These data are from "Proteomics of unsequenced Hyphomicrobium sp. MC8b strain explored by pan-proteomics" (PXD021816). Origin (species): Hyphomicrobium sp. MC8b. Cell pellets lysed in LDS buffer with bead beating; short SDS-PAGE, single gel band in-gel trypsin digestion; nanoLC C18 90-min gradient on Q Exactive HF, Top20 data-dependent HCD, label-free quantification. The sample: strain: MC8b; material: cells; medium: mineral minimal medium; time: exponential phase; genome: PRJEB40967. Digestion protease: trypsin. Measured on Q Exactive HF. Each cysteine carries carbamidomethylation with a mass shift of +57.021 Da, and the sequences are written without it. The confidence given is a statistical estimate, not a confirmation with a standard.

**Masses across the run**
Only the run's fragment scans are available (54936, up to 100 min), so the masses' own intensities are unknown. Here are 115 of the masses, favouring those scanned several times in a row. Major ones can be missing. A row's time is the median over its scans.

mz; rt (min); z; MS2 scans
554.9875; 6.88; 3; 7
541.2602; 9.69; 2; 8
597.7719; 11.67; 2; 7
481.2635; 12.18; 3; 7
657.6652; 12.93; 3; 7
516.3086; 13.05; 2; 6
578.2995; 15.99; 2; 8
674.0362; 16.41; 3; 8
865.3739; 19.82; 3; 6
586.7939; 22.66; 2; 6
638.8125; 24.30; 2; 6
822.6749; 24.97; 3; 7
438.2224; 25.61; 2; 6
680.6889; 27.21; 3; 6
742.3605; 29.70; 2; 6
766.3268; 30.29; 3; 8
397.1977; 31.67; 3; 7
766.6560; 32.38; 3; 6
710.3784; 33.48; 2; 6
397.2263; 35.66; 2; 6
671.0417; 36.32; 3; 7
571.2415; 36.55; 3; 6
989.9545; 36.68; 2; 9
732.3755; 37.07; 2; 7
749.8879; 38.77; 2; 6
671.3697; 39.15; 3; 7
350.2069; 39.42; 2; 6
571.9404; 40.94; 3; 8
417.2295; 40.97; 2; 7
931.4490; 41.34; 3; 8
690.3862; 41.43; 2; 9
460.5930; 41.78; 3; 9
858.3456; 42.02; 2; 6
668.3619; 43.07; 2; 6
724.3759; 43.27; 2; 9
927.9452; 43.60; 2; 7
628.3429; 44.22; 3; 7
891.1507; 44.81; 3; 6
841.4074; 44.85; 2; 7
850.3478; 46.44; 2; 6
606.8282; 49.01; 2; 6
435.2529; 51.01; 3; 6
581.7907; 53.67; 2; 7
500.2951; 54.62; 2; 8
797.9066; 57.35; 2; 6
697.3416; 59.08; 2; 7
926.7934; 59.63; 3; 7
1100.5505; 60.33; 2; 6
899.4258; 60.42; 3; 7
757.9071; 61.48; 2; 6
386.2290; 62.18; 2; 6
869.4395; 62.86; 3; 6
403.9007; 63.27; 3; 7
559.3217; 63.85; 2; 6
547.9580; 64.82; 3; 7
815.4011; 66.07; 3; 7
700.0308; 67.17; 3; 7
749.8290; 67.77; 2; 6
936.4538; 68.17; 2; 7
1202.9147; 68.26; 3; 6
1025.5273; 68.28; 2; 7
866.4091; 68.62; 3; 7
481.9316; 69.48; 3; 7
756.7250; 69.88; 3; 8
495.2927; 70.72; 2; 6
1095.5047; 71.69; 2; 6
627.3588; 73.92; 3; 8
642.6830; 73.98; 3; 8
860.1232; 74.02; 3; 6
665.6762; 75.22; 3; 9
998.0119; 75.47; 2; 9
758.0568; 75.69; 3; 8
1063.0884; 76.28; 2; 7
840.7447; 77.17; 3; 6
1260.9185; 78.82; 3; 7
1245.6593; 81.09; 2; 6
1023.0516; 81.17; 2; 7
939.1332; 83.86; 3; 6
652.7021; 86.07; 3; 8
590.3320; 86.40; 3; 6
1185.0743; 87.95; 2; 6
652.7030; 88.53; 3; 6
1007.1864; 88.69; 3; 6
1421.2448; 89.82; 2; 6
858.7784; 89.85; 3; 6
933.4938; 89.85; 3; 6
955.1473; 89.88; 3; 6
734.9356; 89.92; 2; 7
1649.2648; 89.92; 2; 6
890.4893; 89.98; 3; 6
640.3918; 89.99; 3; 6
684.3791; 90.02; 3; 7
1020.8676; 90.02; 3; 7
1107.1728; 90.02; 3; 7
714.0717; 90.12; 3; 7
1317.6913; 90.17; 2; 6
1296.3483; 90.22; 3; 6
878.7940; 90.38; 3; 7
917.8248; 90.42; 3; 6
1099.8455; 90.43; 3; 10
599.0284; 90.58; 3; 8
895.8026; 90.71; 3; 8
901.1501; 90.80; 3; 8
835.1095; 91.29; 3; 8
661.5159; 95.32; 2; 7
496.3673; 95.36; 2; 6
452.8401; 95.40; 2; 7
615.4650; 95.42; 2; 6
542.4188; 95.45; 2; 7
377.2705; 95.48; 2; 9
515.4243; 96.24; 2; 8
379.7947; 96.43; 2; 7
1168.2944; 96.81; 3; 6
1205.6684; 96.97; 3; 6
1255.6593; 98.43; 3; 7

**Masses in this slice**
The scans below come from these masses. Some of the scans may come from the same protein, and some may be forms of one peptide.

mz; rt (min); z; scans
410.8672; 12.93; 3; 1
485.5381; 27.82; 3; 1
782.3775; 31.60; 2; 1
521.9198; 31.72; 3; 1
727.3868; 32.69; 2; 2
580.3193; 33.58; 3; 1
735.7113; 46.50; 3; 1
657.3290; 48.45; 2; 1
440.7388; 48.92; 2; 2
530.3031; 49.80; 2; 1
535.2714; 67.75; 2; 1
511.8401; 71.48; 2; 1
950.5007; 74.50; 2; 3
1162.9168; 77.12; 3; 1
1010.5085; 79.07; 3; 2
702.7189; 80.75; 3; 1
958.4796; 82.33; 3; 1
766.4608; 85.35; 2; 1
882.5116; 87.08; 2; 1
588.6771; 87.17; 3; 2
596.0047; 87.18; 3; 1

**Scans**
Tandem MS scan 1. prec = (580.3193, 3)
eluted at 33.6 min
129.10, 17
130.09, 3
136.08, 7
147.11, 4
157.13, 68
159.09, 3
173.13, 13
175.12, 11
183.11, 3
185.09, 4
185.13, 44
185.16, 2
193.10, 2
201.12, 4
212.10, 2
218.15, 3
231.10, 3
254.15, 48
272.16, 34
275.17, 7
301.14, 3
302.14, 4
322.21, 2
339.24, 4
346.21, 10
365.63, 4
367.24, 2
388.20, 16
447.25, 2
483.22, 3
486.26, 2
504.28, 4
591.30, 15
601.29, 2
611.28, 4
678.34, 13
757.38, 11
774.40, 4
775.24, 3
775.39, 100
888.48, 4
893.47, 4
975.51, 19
First choice: no peptide assigned

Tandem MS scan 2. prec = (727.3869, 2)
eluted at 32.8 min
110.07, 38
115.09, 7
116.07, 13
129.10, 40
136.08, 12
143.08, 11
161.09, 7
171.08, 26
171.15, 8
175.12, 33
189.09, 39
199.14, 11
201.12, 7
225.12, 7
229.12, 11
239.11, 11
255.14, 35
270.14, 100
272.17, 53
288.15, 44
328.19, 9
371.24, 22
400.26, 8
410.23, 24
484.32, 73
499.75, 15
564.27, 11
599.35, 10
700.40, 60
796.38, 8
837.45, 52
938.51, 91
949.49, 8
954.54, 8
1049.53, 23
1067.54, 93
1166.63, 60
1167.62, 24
First choice: STVVETHTDIVPR (prob. 0.99)
Ion assignments:
  110.07 H immonium
  161.09 a2
  171.08 b2-H2O
  171.15 int. VV-CO
  175.12 y1
  189.09 b2
  199.14 int. VV
  201.12 int. TV
  229.12 int. VE
  239.11 int. TH
  255.14 y2-NH3
  270.14 b3-H2O
  272.17 y2
  288.15 b3
  328.19 int. VVE
  371.24 y3
  410.23 y7-H2O++
  484.32 y4
  599.35 y5
  700.40 y6
  837.45 y7
  938.51 y8
  1049.53 y9-H2O
  1067.54 y9
  1166.63 y10

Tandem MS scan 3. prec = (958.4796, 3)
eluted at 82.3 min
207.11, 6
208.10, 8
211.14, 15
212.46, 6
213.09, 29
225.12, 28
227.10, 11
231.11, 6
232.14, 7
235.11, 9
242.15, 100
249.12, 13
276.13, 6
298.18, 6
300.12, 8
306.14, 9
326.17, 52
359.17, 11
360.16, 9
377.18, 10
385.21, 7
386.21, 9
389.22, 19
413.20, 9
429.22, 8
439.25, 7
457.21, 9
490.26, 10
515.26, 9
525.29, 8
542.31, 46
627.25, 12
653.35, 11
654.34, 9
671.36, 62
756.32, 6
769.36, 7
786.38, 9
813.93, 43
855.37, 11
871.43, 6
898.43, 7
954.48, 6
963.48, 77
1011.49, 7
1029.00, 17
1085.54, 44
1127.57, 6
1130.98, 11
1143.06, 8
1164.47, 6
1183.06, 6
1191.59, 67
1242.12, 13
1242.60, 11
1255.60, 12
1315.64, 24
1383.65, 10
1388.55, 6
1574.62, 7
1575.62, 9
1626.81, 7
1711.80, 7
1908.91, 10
First choice: IQFTPDLMPSDIIGSEVLEDEPGRGR as its M+2 isotope (prob. 0.99)
Ion assignments:
  213.09 int. PD
  225.12 b2-NH3
  227.10 int. EP
  231.11 int. FT-H2O
  232.14 y2
  242.15 b2
  249.12 int. FT
  276.13 int. QF
  300.12 int. PSD
  326.17 int. PDL
  359.17 int. QFT-H2O
  360.16 int. DLM
  377.18 int. QFT
  389.22 b3
  413.20 int. PSDI
  429.22 int. LMPS
  457.21 int. PDLM
  490.26 b4
  525.29 y5-NH3
  542.31 y5
  653.35 y6-H2O
  654.34 y6-NH3
  671.36 y6
  769.36 y7-NH3
  786.38 y7
  813.93 y15++
  871.43 y16++
  954.48 y18-H2O++
  963.48 y18++
  1011.49 y9-NH3
  1029.00 y19++
  1085.54 y20++
  1127.57 y10
  1143.06 y21++
  1183.06 y22-NH3++
  1191.59 y22++
  1242.12 y23++
  1315.64 y24++
  1383.65 y13-NH3
  1908.91 y18-NH3

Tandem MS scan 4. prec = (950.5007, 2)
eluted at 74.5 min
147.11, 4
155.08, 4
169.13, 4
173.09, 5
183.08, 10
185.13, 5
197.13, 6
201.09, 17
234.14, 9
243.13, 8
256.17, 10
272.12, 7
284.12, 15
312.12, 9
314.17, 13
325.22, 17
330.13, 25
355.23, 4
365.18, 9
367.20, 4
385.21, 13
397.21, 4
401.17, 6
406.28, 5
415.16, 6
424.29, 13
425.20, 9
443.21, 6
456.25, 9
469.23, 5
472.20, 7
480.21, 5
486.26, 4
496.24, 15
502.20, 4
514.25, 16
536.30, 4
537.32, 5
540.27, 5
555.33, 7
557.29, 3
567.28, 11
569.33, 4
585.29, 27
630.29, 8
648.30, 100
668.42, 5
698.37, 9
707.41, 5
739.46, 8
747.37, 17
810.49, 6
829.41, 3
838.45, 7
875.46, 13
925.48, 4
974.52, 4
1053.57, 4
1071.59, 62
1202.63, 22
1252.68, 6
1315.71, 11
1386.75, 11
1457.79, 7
First choice: unidentified

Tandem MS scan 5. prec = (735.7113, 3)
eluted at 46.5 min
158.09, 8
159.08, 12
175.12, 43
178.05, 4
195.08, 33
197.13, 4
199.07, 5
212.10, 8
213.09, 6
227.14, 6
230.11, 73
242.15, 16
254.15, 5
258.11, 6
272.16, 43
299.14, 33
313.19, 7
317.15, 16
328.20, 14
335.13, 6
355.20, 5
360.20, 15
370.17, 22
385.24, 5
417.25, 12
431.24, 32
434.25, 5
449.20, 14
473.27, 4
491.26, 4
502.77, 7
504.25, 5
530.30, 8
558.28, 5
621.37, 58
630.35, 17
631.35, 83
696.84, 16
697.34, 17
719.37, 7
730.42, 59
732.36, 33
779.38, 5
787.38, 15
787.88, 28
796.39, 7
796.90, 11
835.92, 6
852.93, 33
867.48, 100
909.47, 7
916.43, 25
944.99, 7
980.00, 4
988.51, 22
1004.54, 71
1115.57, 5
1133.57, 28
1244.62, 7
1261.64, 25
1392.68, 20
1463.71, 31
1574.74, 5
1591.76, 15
First choice: TQSALLQAMQEHHVTVAGQR (prob. 0.99)
Ion assignments:
  158.09 y1-NH3
  159.08 int. SA
  175.12 y1
  212.10 b2-H2O
  213.09 b2-NH3
  230.11 b2
  242.15 int. LQ
  254.15 int. SAL-H2O
  258.11 int. QE
  272.16 int. SAL
  299.14 b3-H2O
  313.19 int. LQA
  317.15 b3
  360.20 y3
  370.17 b4-H2O
  385.24 int. SALL
  431.24 y4
  502.77 y9++
  530.30 y5
  558.28 y10-H2O++
  631.35 y6
  696.84 y12++
  697.34 y12++ isotope
  730.42 y7
  732.36 y13++
  779.38 b14-NH3++
  787.38 y14-H2O++
  787.88 b14++
  796.39 y14++
  852.93 y15++
  867.48 y8
  909.47 y16++
  944.99 y17++
  980.00 y18-NH3++
  988.51 y18++
  1004.54 y9
  1115.57 y10-H2O
  1133.57 y10
  1244.62 y11-NH3
  1261.64 y11
  1392.68 y12
  1463.71 y13
  1591.76 y14

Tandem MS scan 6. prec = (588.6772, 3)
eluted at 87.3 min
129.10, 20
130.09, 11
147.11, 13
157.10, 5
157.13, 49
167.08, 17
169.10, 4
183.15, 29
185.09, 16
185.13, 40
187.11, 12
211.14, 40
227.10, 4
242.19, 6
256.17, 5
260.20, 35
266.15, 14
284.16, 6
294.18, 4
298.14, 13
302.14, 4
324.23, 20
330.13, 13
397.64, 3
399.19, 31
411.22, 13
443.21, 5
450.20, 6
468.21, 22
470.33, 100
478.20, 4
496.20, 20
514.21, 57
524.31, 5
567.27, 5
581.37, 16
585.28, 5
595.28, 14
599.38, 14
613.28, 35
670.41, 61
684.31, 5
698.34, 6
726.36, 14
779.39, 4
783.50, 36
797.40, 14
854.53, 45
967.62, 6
First choice: LAPSVDDVIALAEPILK (prob. 0.99)
Ion assignments:
  129.10 y1-H2O
  130.09 y1-NH3
  147.11 y1
  157.10 int. PS-CO
  157.13 a2
  167.08 int. PS-H2O
  169.10 int. AP
  183.15 int. PI-CO
  185.09 int. PS
  185.13 b2
  187.11 int. SV
  211.14 int. PI
  227.10 int. EP
  242.19 y2-H2O
  256.17 int. ALA
  260.20 y2
  266.15 int. PSV-H2O
  284.16 int. PSV
  298.14 int. AEP
  324.23 int. PIL
  330.13 int. VDD
  399.19 int. PSVD
  411.22 int. LAEP
  443.21 int. DDVI
  470.33 y4
  514.21 int. PSVDD
  581.37 y5-H2O
  599.38 y5
  613.28 int. PSVDDV
  670.41 y6
  779.39 b8-H2O
  783.50 y7
  797.40 b8
  854.53 y8
  967.62 y9

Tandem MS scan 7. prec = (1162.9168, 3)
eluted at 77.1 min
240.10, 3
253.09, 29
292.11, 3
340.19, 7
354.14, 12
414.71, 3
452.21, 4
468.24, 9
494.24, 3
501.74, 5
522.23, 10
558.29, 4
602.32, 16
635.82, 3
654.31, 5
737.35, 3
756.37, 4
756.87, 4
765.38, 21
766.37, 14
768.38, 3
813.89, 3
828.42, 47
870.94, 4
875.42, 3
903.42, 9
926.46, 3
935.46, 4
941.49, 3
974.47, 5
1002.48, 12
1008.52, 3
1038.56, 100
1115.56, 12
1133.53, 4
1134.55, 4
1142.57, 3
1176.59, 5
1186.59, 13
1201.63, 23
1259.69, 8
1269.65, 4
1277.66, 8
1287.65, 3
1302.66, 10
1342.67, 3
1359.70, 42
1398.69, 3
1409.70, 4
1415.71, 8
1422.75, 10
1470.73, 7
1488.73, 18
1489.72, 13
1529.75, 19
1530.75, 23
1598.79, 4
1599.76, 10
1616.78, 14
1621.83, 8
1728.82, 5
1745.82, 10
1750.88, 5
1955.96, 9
First choice: HDTPAPFHVLATQNPLEQEGTYPLPEAQLDR as its M+2 isotope (prob. 0.99)
Ion assignments:
  253.09 b2
  340.19 int. PLE
  354.14 b3
  414.71 y7++
  452.21 b8++
  468.24 int. PLEQ
  501.74 b9++
  522.23 b5
  558.29 b10++
  602.32 y5
  654.31 int. PLEQEG
  756.37 b14-H2O++
  756.87 b14-NH3++
  765.38 b14++
  766.37 b7
  813.89 b15++
  828.42 y7
  875.42 a8
  903.42 b8
  926.46 b17-NH3++
  941.49 y8
  1002.48 b9
  1038.56 y9
  1115.56 b10
  1133.53 b21-H2O++
  1142.57 b21++
  1176.59 y21-H2O++
  1186.59 b11
  1201.63 y10
  1269.65 b12-H2O
  1287.65 b12
  1302.66 y11
  1342.67 y12-NH3
  1359.70 y12
  1398.69 b13-NH3
  1415.71 b13
  1470.73 y13-H2O
  1488.73 y13
  1529.75 b14
  1530.75 b14 isotope
  1598.79 y14-H2O
  1599.76 y14-NH3
  1616.78 y14
  1728.82 y15-NH3
  1745.82 y15
  1955.96 y17

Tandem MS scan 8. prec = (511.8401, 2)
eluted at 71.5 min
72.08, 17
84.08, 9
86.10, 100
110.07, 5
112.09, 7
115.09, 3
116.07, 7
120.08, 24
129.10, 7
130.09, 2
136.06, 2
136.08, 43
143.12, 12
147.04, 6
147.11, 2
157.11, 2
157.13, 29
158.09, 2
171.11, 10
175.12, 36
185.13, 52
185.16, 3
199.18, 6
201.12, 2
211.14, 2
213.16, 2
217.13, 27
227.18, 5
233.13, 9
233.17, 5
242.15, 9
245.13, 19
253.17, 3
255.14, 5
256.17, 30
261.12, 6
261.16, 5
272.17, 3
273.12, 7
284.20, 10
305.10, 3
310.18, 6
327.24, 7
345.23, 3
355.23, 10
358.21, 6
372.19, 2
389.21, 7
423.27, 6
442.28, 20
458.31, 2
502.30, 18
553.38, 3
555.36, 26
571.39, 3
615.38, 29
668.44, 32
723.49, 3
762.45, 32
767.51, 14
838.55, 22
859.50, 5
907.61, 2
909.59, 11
First choice: IAAVILGLRP (prob. 0.99)
Ion assignments:
  72.08 V immonium
  86.10 L/I immonium
  112.09 R-NH3 immonium
  116.07 y1
  143.12 int. AV-CO
  157.13 a2
  171.11 int. AV
  185.13 b2
  185.16 int. VI-CO
  199.18 int. IL-CO
  213.16 int. VI
  227.18 int. IL
  242.15 int. AAV
  255.14 y2-NH3
  256.17 b3
  272.17 y2
  284.20 int. AVI
  327.24 a4
  355.23 b4
  442.28 y4
  555.36 y5
  668.44 y6
  767.51 y7
  838.55 y8
  907.61 b9
  909.59 y9
Probable second peptide in the scan: YPFLLVDR (2+, m/z 511.79): y1 175.12, b2 261.12, y3 389.21, y4 502.30, y5 615.38, y6 762.45, y7 859.50

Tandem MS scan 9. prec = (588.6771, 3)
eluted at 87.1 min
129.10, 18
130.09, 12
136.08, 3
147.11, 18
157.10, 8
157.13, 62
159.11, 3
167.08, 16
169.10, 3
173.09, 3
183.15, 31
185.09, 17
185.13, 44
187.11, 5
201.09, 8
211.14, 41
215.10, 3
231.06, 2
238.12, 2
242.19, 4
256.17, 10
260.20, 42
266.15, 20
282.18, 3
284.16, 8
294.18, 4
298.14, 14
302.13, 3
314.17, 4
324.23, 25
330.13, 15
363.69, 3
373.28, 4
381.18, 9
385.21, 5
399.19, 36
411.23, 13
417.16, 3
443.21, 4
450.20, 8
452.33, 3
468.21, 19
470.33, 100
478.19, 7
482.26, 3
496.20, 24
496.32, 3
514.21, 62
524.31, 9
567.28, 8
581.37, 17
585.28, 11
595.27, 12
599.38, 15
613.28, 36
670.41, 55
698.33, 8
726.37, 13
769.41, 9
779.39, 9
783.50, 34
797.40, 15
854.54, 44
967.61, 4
The same precursor as scan 6 and at about the same time. Recurring here: that scan's y1, y2, y4, y5, y6, y7, y8 and y9.
First choice: LAPSVDDVIALAEPILK (prob. 0.99)
Ion assignments:
  129.10 y1-H2O
  130.09 y1-NH3
  147.11 y1
  157.10 int. PS-CO
  157.13 a2
  159.11 int. SV-CO
  167.08 int. PS-H2O
  169.10 int. AP
  173.09 int. AE-CO
  183.15 int. PI-CO
  185.09 int. PS
  185.13 b2
  187.11 int. SV
  201.09 int. AE
  211.14 int. PI
  215.10 int. VD
  231.06 int. DD
  242.19 y2-H2O
  256.17 int. ALA
  260.20 y2
  266.15 int. PSV-H2O
  282.18 b3
  284.16 int. PSV
  298.14 int. AEP
  302.13 int. SVD
  314.17 int. LAE
  324.23 int. PIL
  330.13 int. VDD
  373.28 y3
  385.21 int. ALAE
  399.19 int. PSVD
  411.23 int. LAEP
  417.16 int. SVDD
  443.21 int. DDVI
  452.33 y4-H2O
  470.33 y4
  514.21 int. PSVDD
  581.37 y5-H2O
  599.38 y5
  613.28 int. PSVDDV
  670.41 y6
  698.33 b7
  769.41 a8
  779.39 b8-H2O
  783.50 y7
  797.40 b8
  854.54 y8
  967.61 y9

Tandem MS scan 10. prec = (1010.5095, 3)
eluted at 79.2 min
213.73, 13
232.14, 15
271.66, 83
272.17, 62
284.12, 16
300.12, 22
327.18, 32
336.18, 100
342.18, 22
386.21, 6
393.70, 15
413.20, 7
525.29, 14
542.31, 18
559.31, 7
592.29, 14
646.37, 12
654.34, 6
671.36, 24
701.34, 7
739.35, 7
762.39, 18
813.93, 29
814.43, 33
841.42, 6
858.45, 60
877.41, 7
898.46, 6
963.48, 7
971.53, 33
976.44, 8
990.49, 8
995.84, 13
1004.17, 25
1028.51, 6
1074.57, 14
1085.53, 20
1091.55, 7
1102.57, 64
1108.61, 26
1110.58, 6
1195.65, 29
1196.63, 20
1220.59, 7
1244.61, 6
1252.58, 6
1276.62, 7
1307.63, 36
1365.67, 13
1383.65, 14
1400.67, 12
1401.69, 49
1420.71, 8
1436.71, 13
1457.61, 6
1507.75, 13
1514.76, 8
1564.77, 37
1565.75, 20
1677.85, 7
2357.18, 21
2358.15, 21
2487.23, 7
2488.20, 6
First choice: RIQFTPDLM[+15.9949]PSDIIGSEVLDDEPGRGR (prob. 0.80); RIQFTPDLMP[+15.9949]SDIIGSEVLDDEPGRGR (prob. 0.05)
These differ only in where the modification sits.
Ion assignments (best match):
  232.14 y2
  271.66 y5++
  284.12 int. EPG
  300.12 int. PSD
  327.18 y6-H2O++
  336.18 y6++
  393.70 y7++
  413.20 int. PSDI
  525.29 y5-NH3
  542.31 y5
  646.37 b5
  654.34 y6-NH3
  671.36 y6
  813.93 b14-NH3++
  814.43 b14-NH3++ isotope
  841.42 b7-NH3
  858.45 b7
  971.53 b8
  1244.61 b22++
  1307.63 y24-H2O++
  1400.67 b12-NH3
  2488.20 b22
Probable second peptide in the scan: VNQIGSLSETLDAVSMAQR (2+, m/z 1010.01): b3 342.18, y5 592.29, y7 762.39, y10 1091.55, y13 1420.71, y14 1507.75, b15 1514.76, y15 1564.77, y16 1677.85

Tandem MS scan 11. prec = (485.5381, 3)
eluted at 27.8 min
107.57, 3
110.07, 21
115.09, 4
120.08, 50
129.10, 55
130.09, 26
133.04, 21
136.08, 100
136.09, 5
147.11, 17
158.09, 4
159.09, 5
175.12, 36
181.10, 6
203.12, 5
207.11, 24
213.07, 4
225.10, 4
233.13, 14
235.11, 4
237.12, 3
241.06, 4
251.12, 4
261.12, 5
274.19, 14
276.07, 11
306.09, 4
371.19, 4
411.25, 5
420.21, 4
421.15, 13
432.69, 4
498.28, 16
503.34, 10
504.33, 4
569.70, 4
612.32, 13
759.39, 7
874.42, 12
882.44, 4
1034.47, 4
First choice: CPYCDFNSHVR (prob. 0.99)
Ion assignments:
  110.07 H immonium
  120.08 F immonium
  133.04 a1
  136.08 Y immonium
  158.09 y1-NH3
  175.12 y1
  225.10 int. SH
  233.13 int. PY-CO
  261.12 int. PY
  274.19 y2
  276.07 int. CD
  371.19 y6-H2O++
  411.25 y3
  421.15 b3
  498.28 y4
  612.32 y5
  759.39 y6
  874.42 y7

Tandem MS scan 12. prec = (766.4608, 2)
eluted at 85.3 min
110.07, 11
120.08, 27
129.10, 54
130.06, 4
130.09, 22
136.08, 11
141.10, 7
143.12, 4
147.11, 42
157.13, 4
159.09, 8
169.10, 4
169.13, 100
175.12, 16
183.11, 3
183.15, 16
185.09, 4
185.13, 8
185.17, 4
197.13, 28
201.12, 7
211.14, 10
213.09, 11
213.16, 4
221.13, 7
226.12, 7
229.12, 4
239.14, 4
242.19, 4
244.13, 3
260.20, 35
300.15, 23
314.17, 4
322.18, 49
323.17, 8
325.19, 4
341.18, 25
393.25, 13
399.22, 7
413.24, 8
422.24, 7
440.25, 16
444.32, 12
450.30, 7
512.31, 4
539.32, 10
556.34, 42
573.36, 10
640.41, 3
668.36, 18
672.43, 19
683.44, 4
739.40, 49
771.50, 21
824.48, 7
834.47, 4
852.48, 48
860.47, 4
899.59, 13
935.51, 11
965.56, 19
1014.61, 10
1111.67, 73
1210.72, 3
First choice: [-17.0265]-QIPVPDKVVEAILK (prob. 0.99)
Ion assignments:
  129.10 y1-H2O
  130.09 y1-NH3
  147.11 y1
  197.13 a2
  242.19 y2-H2O
  260.20 y2
  300.15 int. VEA
  314.17 int. EAI
  322.18 b3
  341.18 int. PDK
  399.22 int. VVEA
  413.24 int. VEAI
  440.25 int. VPDK
  444.32 y4
  450.30 y8++
  539.32 int. PDKVV
  556.34 y10++
  573.36 y5
  668.36 int. PDKVVE
  672.43 y6
  771.50 y7
  899.59 y8
  1014.61 y9
  1111.67 y10

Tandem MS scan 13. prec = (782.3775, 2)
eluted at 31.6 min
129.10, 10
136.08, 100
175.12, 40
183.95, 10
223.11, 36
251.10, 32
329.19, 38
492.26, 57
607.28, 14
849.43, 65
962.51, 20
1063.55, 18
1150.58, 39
First choice: YSYSTINKDYPGR (prob. 0.99)
Ion assignments:
  136.08 Y immonium
  175.12 y1
  223.11 a2
  251.10 b2
  329.19 y3
  492.26 y4
  607.28 y5
  849.43 y7
  962.51 y8
  1063.55 y9
  1150.58 y10

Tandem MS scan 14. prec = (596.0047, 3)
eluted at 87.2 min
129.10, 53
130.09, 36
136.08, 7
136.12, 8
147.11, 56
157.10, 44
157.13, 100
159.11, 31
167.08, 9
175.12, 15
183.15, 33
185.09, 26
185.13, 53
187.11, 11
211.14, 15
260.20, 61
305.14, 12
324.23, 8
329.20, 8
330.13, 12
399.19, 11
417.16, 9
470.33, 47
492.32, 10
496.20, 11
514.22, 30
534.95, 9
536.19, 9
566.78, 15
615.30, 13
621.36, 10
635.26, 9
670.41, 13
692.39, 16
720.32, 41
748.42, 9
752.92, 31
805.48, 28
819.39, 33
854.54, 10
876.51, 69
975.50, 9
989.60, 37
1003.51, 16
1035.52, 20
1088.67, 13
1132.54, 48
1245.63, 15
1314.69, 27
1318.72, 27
Compared with scan 6, the neutral mass is about 21.98 Da heavier. The peaks in common include that scan's b2, y1, y2 and y4. Moved by the same mass: that scan's y5 to 621.36, y6 to 692.39, y7 to 805.48, y8 to 876.51, y9 to 989.60.
First choice: LAPSVDDVIALAEPILK with a sodium ion in place of a proton (+21.982 Da) (unlocalised) (prob. 0.90)
Ion assignments:
  129.10 y1-H2O
  130.09 y1-NH3
  147.11 y1
  157.10 int. PS-CO
  157.13 a2
  159.11 int. SV-CO
  167.08 int. PS-H2O
  183.15 int. PI-CO
  185.09 int. PS
  185.13 b2
  187.11 int. SV
  211.14 int. PI
  260.20 y2
  324.23 int. PIL
  330.13 int. VDD
  399.19 int. PSVD
  417.16 int. SVDD
  470.33 y4
  514.22 int. PSVDD
  621.36 y5
  692.39 y6
  752.92 y14++
  805.48 y7
  876.51 y8
  989.60 y9
  1088.67 y10
  1318.72 y12

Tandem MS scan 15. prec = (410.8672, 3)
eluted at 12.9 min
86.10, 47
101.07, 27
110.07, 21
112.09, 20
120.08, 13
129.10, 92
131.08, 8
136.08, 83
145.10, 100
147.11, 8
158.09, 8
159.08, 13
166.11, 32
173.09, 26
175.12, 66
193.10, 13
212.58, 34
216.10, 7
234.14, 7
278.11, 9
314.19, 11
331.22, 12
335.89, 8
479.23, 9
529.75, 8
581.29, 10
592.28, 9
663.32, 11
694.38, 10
First choice: ATTGGYAYDRR (prob. 0.75)
Ion assignments:
  112.09 R-NH3 immonium
  131.08 int. TG-CO
  136.08 Y immonium
  145.10 a2
  158.09 y1-NH3
  159.08 int. TG
  166.11 y2++
  173.09 b2
  175.12 y1
  216.10 int. TGG
  278.11 int. GGY
  314.19 y2-NH3
  331.22 y2
  479.23 y8++
  529.75 y9++
  592.28 y4-NH3
  663.32 y5-NH3

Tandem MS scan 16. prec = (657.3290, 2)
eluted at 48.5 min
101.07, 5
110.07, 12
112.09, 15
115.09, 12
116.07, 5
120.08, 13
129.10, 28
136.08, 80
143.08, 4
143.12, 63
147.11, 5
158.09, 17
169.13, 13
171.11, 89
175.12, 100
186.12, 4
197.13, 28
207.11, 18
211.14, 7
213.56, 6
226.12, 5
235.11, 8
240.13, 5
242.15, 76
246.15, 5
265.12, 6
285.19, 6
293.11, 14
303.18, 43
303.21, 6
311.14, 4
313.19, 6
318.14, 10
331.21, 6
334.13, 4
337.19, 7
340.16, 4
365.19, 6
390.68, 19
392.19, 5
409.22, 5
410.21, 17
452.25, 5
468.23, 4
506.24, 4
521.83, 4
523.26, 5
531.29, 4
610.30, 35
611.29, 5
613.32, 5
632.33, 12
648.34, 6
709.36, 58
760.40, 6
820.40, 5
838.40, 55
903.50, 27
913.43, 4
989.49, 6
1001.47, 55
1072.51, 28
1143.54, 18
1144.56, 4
First choice: GLAAYEVSNYAR (prob. 0.99)
Ion assignments:
  112.09 R-NH3 immonium
  115.09 int. AA-CO
  136.08 Y immonium
  143.08 int. AA
  143.12 a2
  158.09 y1-NH3
  171.11 b2
  175.12 y1
  207.11 int. AY-CO
  235.11 int. AY
  242.15 b3
  246.15 y2
  265.12 int. YE-CO
  285.19 a4
  293.11 int. YE
  313.19 b4
  392.19 y3-NH3
  409.22 y3
  506.24 y4-NH3
  523.26 y4
  610.30 y5
  709.36 y6
  820.40 y7-H2O
  838.40 y7
  1001.47 y8
  1072.51 y9
  1143.54 y10

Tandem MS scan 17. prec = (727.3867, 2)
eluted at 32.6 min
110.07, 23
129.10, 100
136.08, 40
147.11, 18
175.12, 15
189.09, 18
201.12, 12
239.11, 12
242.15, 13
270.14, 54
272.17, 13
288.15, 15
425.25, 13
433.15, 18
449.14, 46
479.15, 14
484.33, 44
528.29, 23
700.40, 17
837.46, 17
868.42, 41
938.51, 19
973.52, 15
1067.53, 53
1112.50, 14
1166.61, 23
Same precursor as scan 2 and at about the same time. Shared peaks include scan 2's y1, y2, y4, y6, y7, y8, y9 and y10.
First choice: STVVETHTDIVPR (prob. 0.99)
Ion assignments:
  110.07 H immonium
  175.12 y1
  189.09 b2
  201.12 int. TV
  239.11 int. TH
  270.14 b3-H2O
  272.17 y2
  288.15 b3
  484.33 y4
  700.40 y6
  837.46 y7
  938.51 y8
  1067.53 y9
  1166.61 y10

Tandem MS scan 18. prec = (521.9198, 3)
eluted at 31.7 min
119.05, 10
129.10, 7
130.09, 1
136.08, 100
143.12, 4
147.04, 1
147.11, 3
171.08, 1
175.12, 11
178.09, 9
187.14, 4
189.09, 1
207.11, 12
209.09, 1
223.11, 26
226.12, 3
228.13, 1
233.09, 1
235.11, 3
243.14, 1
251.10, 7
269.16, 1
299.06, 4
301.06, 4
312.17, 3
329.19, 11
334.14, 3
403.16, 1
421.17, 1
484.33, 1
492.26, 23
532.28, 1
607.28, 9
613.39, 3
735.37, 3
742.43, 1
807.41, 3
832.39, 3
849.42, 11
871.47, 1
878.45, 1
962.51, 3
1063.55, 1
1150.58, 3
The same neutral mass as scan 13, at another charge and at about the same time. Shared peaks include that scan's y1, y3, y4, y5, y7, y8, y9 and y10.
First choice: YSYSTINKDYPGR (prob. 0.99)
Ion assignments:
  136.08 Y immonium
  171.08 int. ST-H2O
  175.12 y1
  189.09 int. ST
  223.11 a2
  228.13 int. IN
  233.09 b2-H2O
  243.14 int. NK
  251.10 b2
  312.17 y3-NH3
  329.19 y3
  492.26 y4
  532.28 y9++
  607.28 y5
  735.37 y6
  832.39 y7-NH3
  849.42 y7
  962.51 y8
  1063.55 y9
  1150.58 y10

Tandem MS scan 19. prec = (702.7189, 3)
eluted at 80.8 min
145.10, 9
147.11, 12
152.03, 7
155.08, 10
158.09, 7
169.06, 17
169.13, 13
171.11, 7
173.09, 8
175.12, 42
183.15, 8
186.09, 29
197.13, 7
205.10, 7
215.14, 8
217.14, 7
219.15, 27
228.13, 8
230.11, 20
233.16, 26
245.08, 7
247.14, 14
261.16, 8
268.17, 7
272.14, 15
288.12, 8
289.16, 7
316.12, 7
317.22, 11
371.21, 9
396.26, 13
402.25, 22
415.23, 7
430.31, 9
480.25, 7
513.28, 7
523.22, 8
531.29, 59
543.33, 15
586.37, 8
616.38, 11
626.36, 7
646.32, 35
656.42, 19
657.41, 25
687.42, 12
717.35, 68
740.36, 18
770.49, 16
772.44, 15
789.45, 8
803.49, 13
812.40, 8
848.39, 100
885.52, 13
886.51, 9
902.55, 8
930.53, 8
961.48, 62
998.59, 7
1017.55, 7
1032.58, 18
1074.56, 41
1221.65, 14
First choice: FIKGPIFTQLLMADEINR (prob. 0.99)
Ion assignments:
  155.08 int. GP
  158.09 y1-NH3
  175.12 y1
  228.13 int. IN
  230.11 int. TQ
  233.16 a2
  245.08 int. DE
  261.16 b2
  268.17 int. GPI
  272.14 y2-NH3
  289.16 y2
  316.12 int. ADE
  396.26 int. IKGP
  402.25 y3
  415.23 int. GPIF
  513.28 y4-H2O
  531.29 y4
  543.33 b5
  646.32 y5
  656.42 b6
  717.35 y6
  803.49 b7
  848.39 y7
  886.51 b8-H2O
  961.48 y8
  1032.58 b9
  1074.56 y9

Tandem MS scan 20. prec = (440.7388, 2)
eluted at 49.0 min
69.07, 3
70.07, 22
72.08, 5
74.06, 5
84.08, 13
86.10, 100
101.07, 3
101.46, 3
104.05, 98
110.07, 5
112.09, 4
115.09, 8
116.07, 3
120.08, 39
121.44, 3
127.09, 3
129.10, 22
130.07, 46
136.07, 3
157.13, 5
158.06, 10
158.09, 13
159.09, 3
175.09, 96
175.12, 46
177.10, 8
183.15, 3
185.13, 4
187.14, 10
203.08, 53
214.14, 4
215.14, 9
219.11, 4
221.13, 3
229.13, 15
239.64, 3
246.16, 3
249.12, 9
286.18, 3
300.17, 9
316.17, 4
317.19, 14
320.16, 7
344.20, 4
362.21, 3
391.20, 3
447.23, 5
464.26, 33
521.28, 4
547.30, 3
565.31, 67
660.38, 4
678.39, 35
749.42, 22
First choice: MALTFAAR (prob. 0.99)
Ion assignments:
  74.06 T immonium
  86.10 L/I immonium
  104.05 M immonium
  112.09 R-NH3 immonium
  120.08 F immonium
  157.13 int. AL-CO
  158.09 y1-NH3
  175.09 a2
  175.12 y1
  185.13 int. AL
  187.14 int. LT-CO
  203.08 b2
  215.14 int. LT
  219.11 int. FA
  221.13 int. TF-CO
  229.13 y2-NH3
  246.16 y2
  249.12 int. TF
  286.18 int. ALT
  300.17 y3-NH3
  316.17 b3
  317.19 y3
  320.16 int. TFA
  344.20 int. LTF-H2O
  362.21 int. LTF
  391.20 int. TFAA
  447.23 y4-NH3
  464.26 y4
  547.30 y5-H2O
  565.31 y5
  660.38 y6-H2O
  678.39 y6
  749.42 y7

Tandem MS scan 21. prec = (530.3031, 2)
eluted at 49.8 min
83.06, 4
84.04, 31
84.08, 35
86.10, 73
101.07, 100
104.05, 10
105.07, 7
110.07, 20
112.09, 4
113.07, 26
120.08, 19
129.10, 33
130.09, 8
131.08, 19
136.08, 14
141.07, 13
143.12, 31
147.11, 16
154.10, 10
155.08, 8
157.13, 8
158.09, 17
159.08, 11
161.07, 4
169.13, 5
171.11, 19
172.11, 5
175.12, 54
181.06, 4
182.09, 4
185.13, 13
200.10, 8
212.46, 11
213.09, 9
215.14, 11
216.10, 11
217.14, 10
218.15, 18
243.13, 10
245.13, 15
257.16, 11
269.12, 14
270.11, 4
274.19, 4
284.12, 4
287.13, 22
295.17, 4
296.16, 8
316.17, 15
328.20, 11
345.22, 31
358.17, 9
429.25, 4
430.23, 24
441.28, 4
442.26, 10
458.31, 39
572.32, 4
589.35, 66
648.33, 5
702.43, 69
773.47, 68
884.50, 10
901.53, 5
First choice: ASQALMLAVR (prob. 0.99)
Ion assignments:
  84.04 Q-NH3 immonium
  86.10 L/I immonium
  101.07 Q immonium
  104.05 M immonium
  112.09 R-NH3 immonium
  131.08 a2
  141.07 b2-H2O
  143.12 int. AV-CO
  157.13 int. AL-CO
  158.09 y1-NH3
  159.08 b2
  171.11 int. AV
  172.11 int. QA-CO
  175.12 y1
  185.13 int. AL
  200.10 int. QA
  216.10 int. SQ
  217.14 int. LM-CO
  245.13 int. LM
  257.16 y2-NH3
  269.12 b3-H2O
  270.11 b3-NH3
  274.19 y2
  287.13 b3
  295.17 y5++
  316.17 int. ALM
  328.20 y3-NH3
  345.22 y3
  358.17 b4
  429.25 int. ALML
  441.28 y4-NH3
  458.31 y4
  572.32 y5-NH3
  589.35 y5
  702.43 y6
  773.47 y7
  884.50 y8-NH3
  901.53 y8

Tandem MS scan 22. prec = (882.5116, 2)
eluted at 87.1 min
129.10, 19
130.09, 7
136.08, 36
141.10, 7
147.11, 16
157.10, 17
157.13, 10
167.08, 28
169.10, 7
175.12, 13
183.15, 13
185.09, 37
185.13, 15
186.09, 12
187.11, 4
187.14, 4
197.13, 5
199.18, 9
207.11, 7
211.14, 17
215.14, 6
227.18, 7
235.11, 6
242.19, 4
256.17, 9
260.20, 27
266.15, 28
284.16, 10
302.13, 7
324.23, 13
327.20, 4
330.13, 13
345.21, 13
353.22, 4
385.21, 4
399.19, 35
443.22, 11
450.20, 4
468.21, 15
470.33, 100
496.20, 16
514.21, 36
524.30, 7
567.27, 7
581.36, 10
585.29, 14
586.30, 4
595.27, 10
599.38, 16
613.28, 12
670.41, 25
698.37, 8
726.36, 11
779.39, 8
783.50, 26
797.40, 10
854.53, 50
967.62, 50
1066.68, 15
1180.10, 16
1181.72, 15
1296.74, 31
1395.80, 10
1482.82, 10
The same neutral mass as scan 9, at another charge and at about the same time. Recurring here: that scan's y1, y2, y4, y5, y6, y7, y8 and y9.
First choice: LAPSVDDVIALAEPILK (prob. 0.99)
Ion assignments:
  129.10 y1-H2O
  130.09 y1-NH3
  141.10 int. AP-CO
  147.11 y1
  157.10 int. PS-CO
  157.13 a2
  167.08 int. PS-H2O
  169.10 int. AP
  183.15 int. PI-CO
  185.09 int. PS
  185.13 b2
  187.11 int. SV
  199.18 int. IL-CO
  211.14 int. PI
  227.18 int. IL
  242.19 y2-H2O
  256.17 int. ALA
  260.20 y2
  266.15 int. PSV-H2O
  284.16 int. PSV
  302.13 int. SVD
  324.23 int. PIL
  330.13 int. VDD
  385.21 int. ALAE
  399.19 int. PSVD
  443.22 int. DDVI
  470.33 y4
  581.36 y5-H2O
  599.38 y5
  613.28 int. PSVDDV
  670.41 y6
  779.39 b8-H2O
  783.50 y7
  797.40 b8
  854.53 y8
  967.62 y9
  1066.68 y10
  1181.72 y11
  1296.74 y12
  1395.80 y13

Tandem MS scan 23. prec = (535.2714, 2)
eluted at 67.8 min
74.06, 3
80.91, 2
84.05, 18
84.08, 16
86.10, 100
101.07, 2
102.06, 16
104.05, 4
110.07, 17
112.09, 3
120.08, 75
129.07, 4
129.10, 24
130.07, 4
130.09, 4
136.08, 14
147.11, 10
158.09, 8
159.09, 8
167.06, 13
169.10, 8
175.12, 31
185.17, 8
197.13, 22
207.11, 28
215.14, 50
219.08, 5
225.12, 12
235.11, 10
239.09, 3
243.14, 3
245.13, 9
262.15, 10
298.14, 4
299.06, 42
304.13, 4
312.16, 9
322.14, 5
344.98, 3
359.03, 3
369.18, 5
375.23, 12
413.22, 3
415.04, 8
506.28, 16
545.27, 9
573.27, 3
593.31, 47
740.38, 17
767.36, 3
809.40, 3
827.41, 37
First choice: ELSFSMLSR (prob. 0.99)
Ion assignments:
  84.05 E-H2O immonium
  86.10 L/I immonium
  102.06 a1
  104.05 M immonium
  112.09 R-NH3 immonium
  120.08 F immonium
  158.09 y1-NH3
  175.12 y1
  207.11 int. SF-CO
  215.14 a2
  219.08 int. SM
  225.12 b2-H2O
  235.11 int. SF
  243.14 b2
  245.13 y2-NH3
  262.15 y2
  304.13 int. SFS-H2O
  312.16 b3-H2O
  322.14 int. SFS
  375.23 y3
  506.28 y4
  593.31 y5
  740.38 y6
  809.40 y7-H2O
  827.41 y7

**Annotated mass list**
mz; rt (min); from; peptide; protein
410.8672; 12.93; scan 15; ATTGGYAYDRR (uncertain); Glycosyl transferases group 1 (A0A1I7NDD9), if the peptide is right
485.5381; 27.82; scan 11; CPYCDFNSHVR; Heme chaperone HemW (A0A1I7NTA7)
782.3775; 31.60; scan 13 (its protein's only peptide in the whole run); YSYSTINKDYPGR; Microcin C transport system permease protein (A0A1I7MVI4) (rests on one peptide)
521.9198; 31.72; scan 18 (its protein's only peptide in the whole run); YSYSTINKDYPGR; Microcin C transport system permease protein (A0A1I7MVI4) (rests on one peptide)
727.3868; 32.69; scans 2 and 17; STVVETHTDIVPR; MoxR-like ATPase (A0A1I7N067)
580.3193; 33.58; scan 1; no label; -
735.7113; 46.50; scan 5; TQSALLQAMQEHHVTVAGQR; MoxR-like ATPase (A0A1I7N067)
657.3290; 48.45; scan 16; GLAAYEVSNYAR; Heme chaperone HemW (A0A1I7NTA7)
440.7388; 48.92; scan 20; MALTFAAR; MoxR-like ATPase (A0A1I7N067)
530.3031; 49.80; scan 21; ASQALMLAVR; MoxR-like ATPase (A0A1I7N067)
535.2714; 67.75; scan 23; ELSFSMLSR; Hydrophobe/amphiphile efflux-1 (HAE1) family protein (A0A1I7NQE5)
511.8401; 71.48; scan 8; IAAVILGLRP; Glycosyl transferases group 1 (A0A1I7NDD9)
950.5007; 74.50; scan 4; no label; -
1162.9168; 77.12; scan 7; HDTPAPFHVLATQNPLEQEGTYPLPEAQLDR as its M+2 isotope; MoxR-like ATPase (A0A1I7N067)
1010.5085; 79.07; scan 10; RIQFTPDLM[+15.9949]PSDIIGSEVLDDEPGRGR (site uncertain); a variant or close relative of MoxR-like ATPase (A0A1I7N067)
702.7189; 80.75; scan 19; FIKGPIFTQLLMADEINR; MoxR-like ATPase (A0A1I7N067)
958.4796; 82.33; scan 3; IQFTPDLMPSDIIGSEVLEDEPGRGR as its M+2 isotope; MoxR-like ATPase (A0A1I7N067)
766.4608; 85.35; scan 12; [-17.0265]-QIPVPDKVVEAILK; MoxR-like ATPase (A0A1I7N067)
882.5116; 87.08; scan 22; LAPSVDDVIALAEPILK; a variant or close relative of MoxR-like ATPase (A0A1I7N067)
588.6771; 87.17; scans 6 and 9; LAPSVDDVIALAEPILK; a variant or close relative of MoxR-like ATPase (A0A1I7N067)
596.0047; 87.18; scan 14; LAPSVDDVIALAEPILK + a sodium ion in place of a proton (+21.982 Da) (site open); a variant or close relative of MoxR-like ATPase (A0A1I7N067)

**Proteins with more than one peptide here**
- Scans 2, 3, 5, 6, 7, 9, 10, 12, 14, 17, 19, 20, 21 and 22: 10 peptides of MoxR-like ATPase (SAMN04488557_0914, A0A1I7N067, Hyphomicrobium facile) or of its close relatives.
- Scans 11 and 16: 2 peptides of Heme chaperone HemW (SAMN04488557_3391, A0A1I7NTA7, Hyphomicrobium facile). These scans cover residues 21-31 and 236-247 of its 439 residues.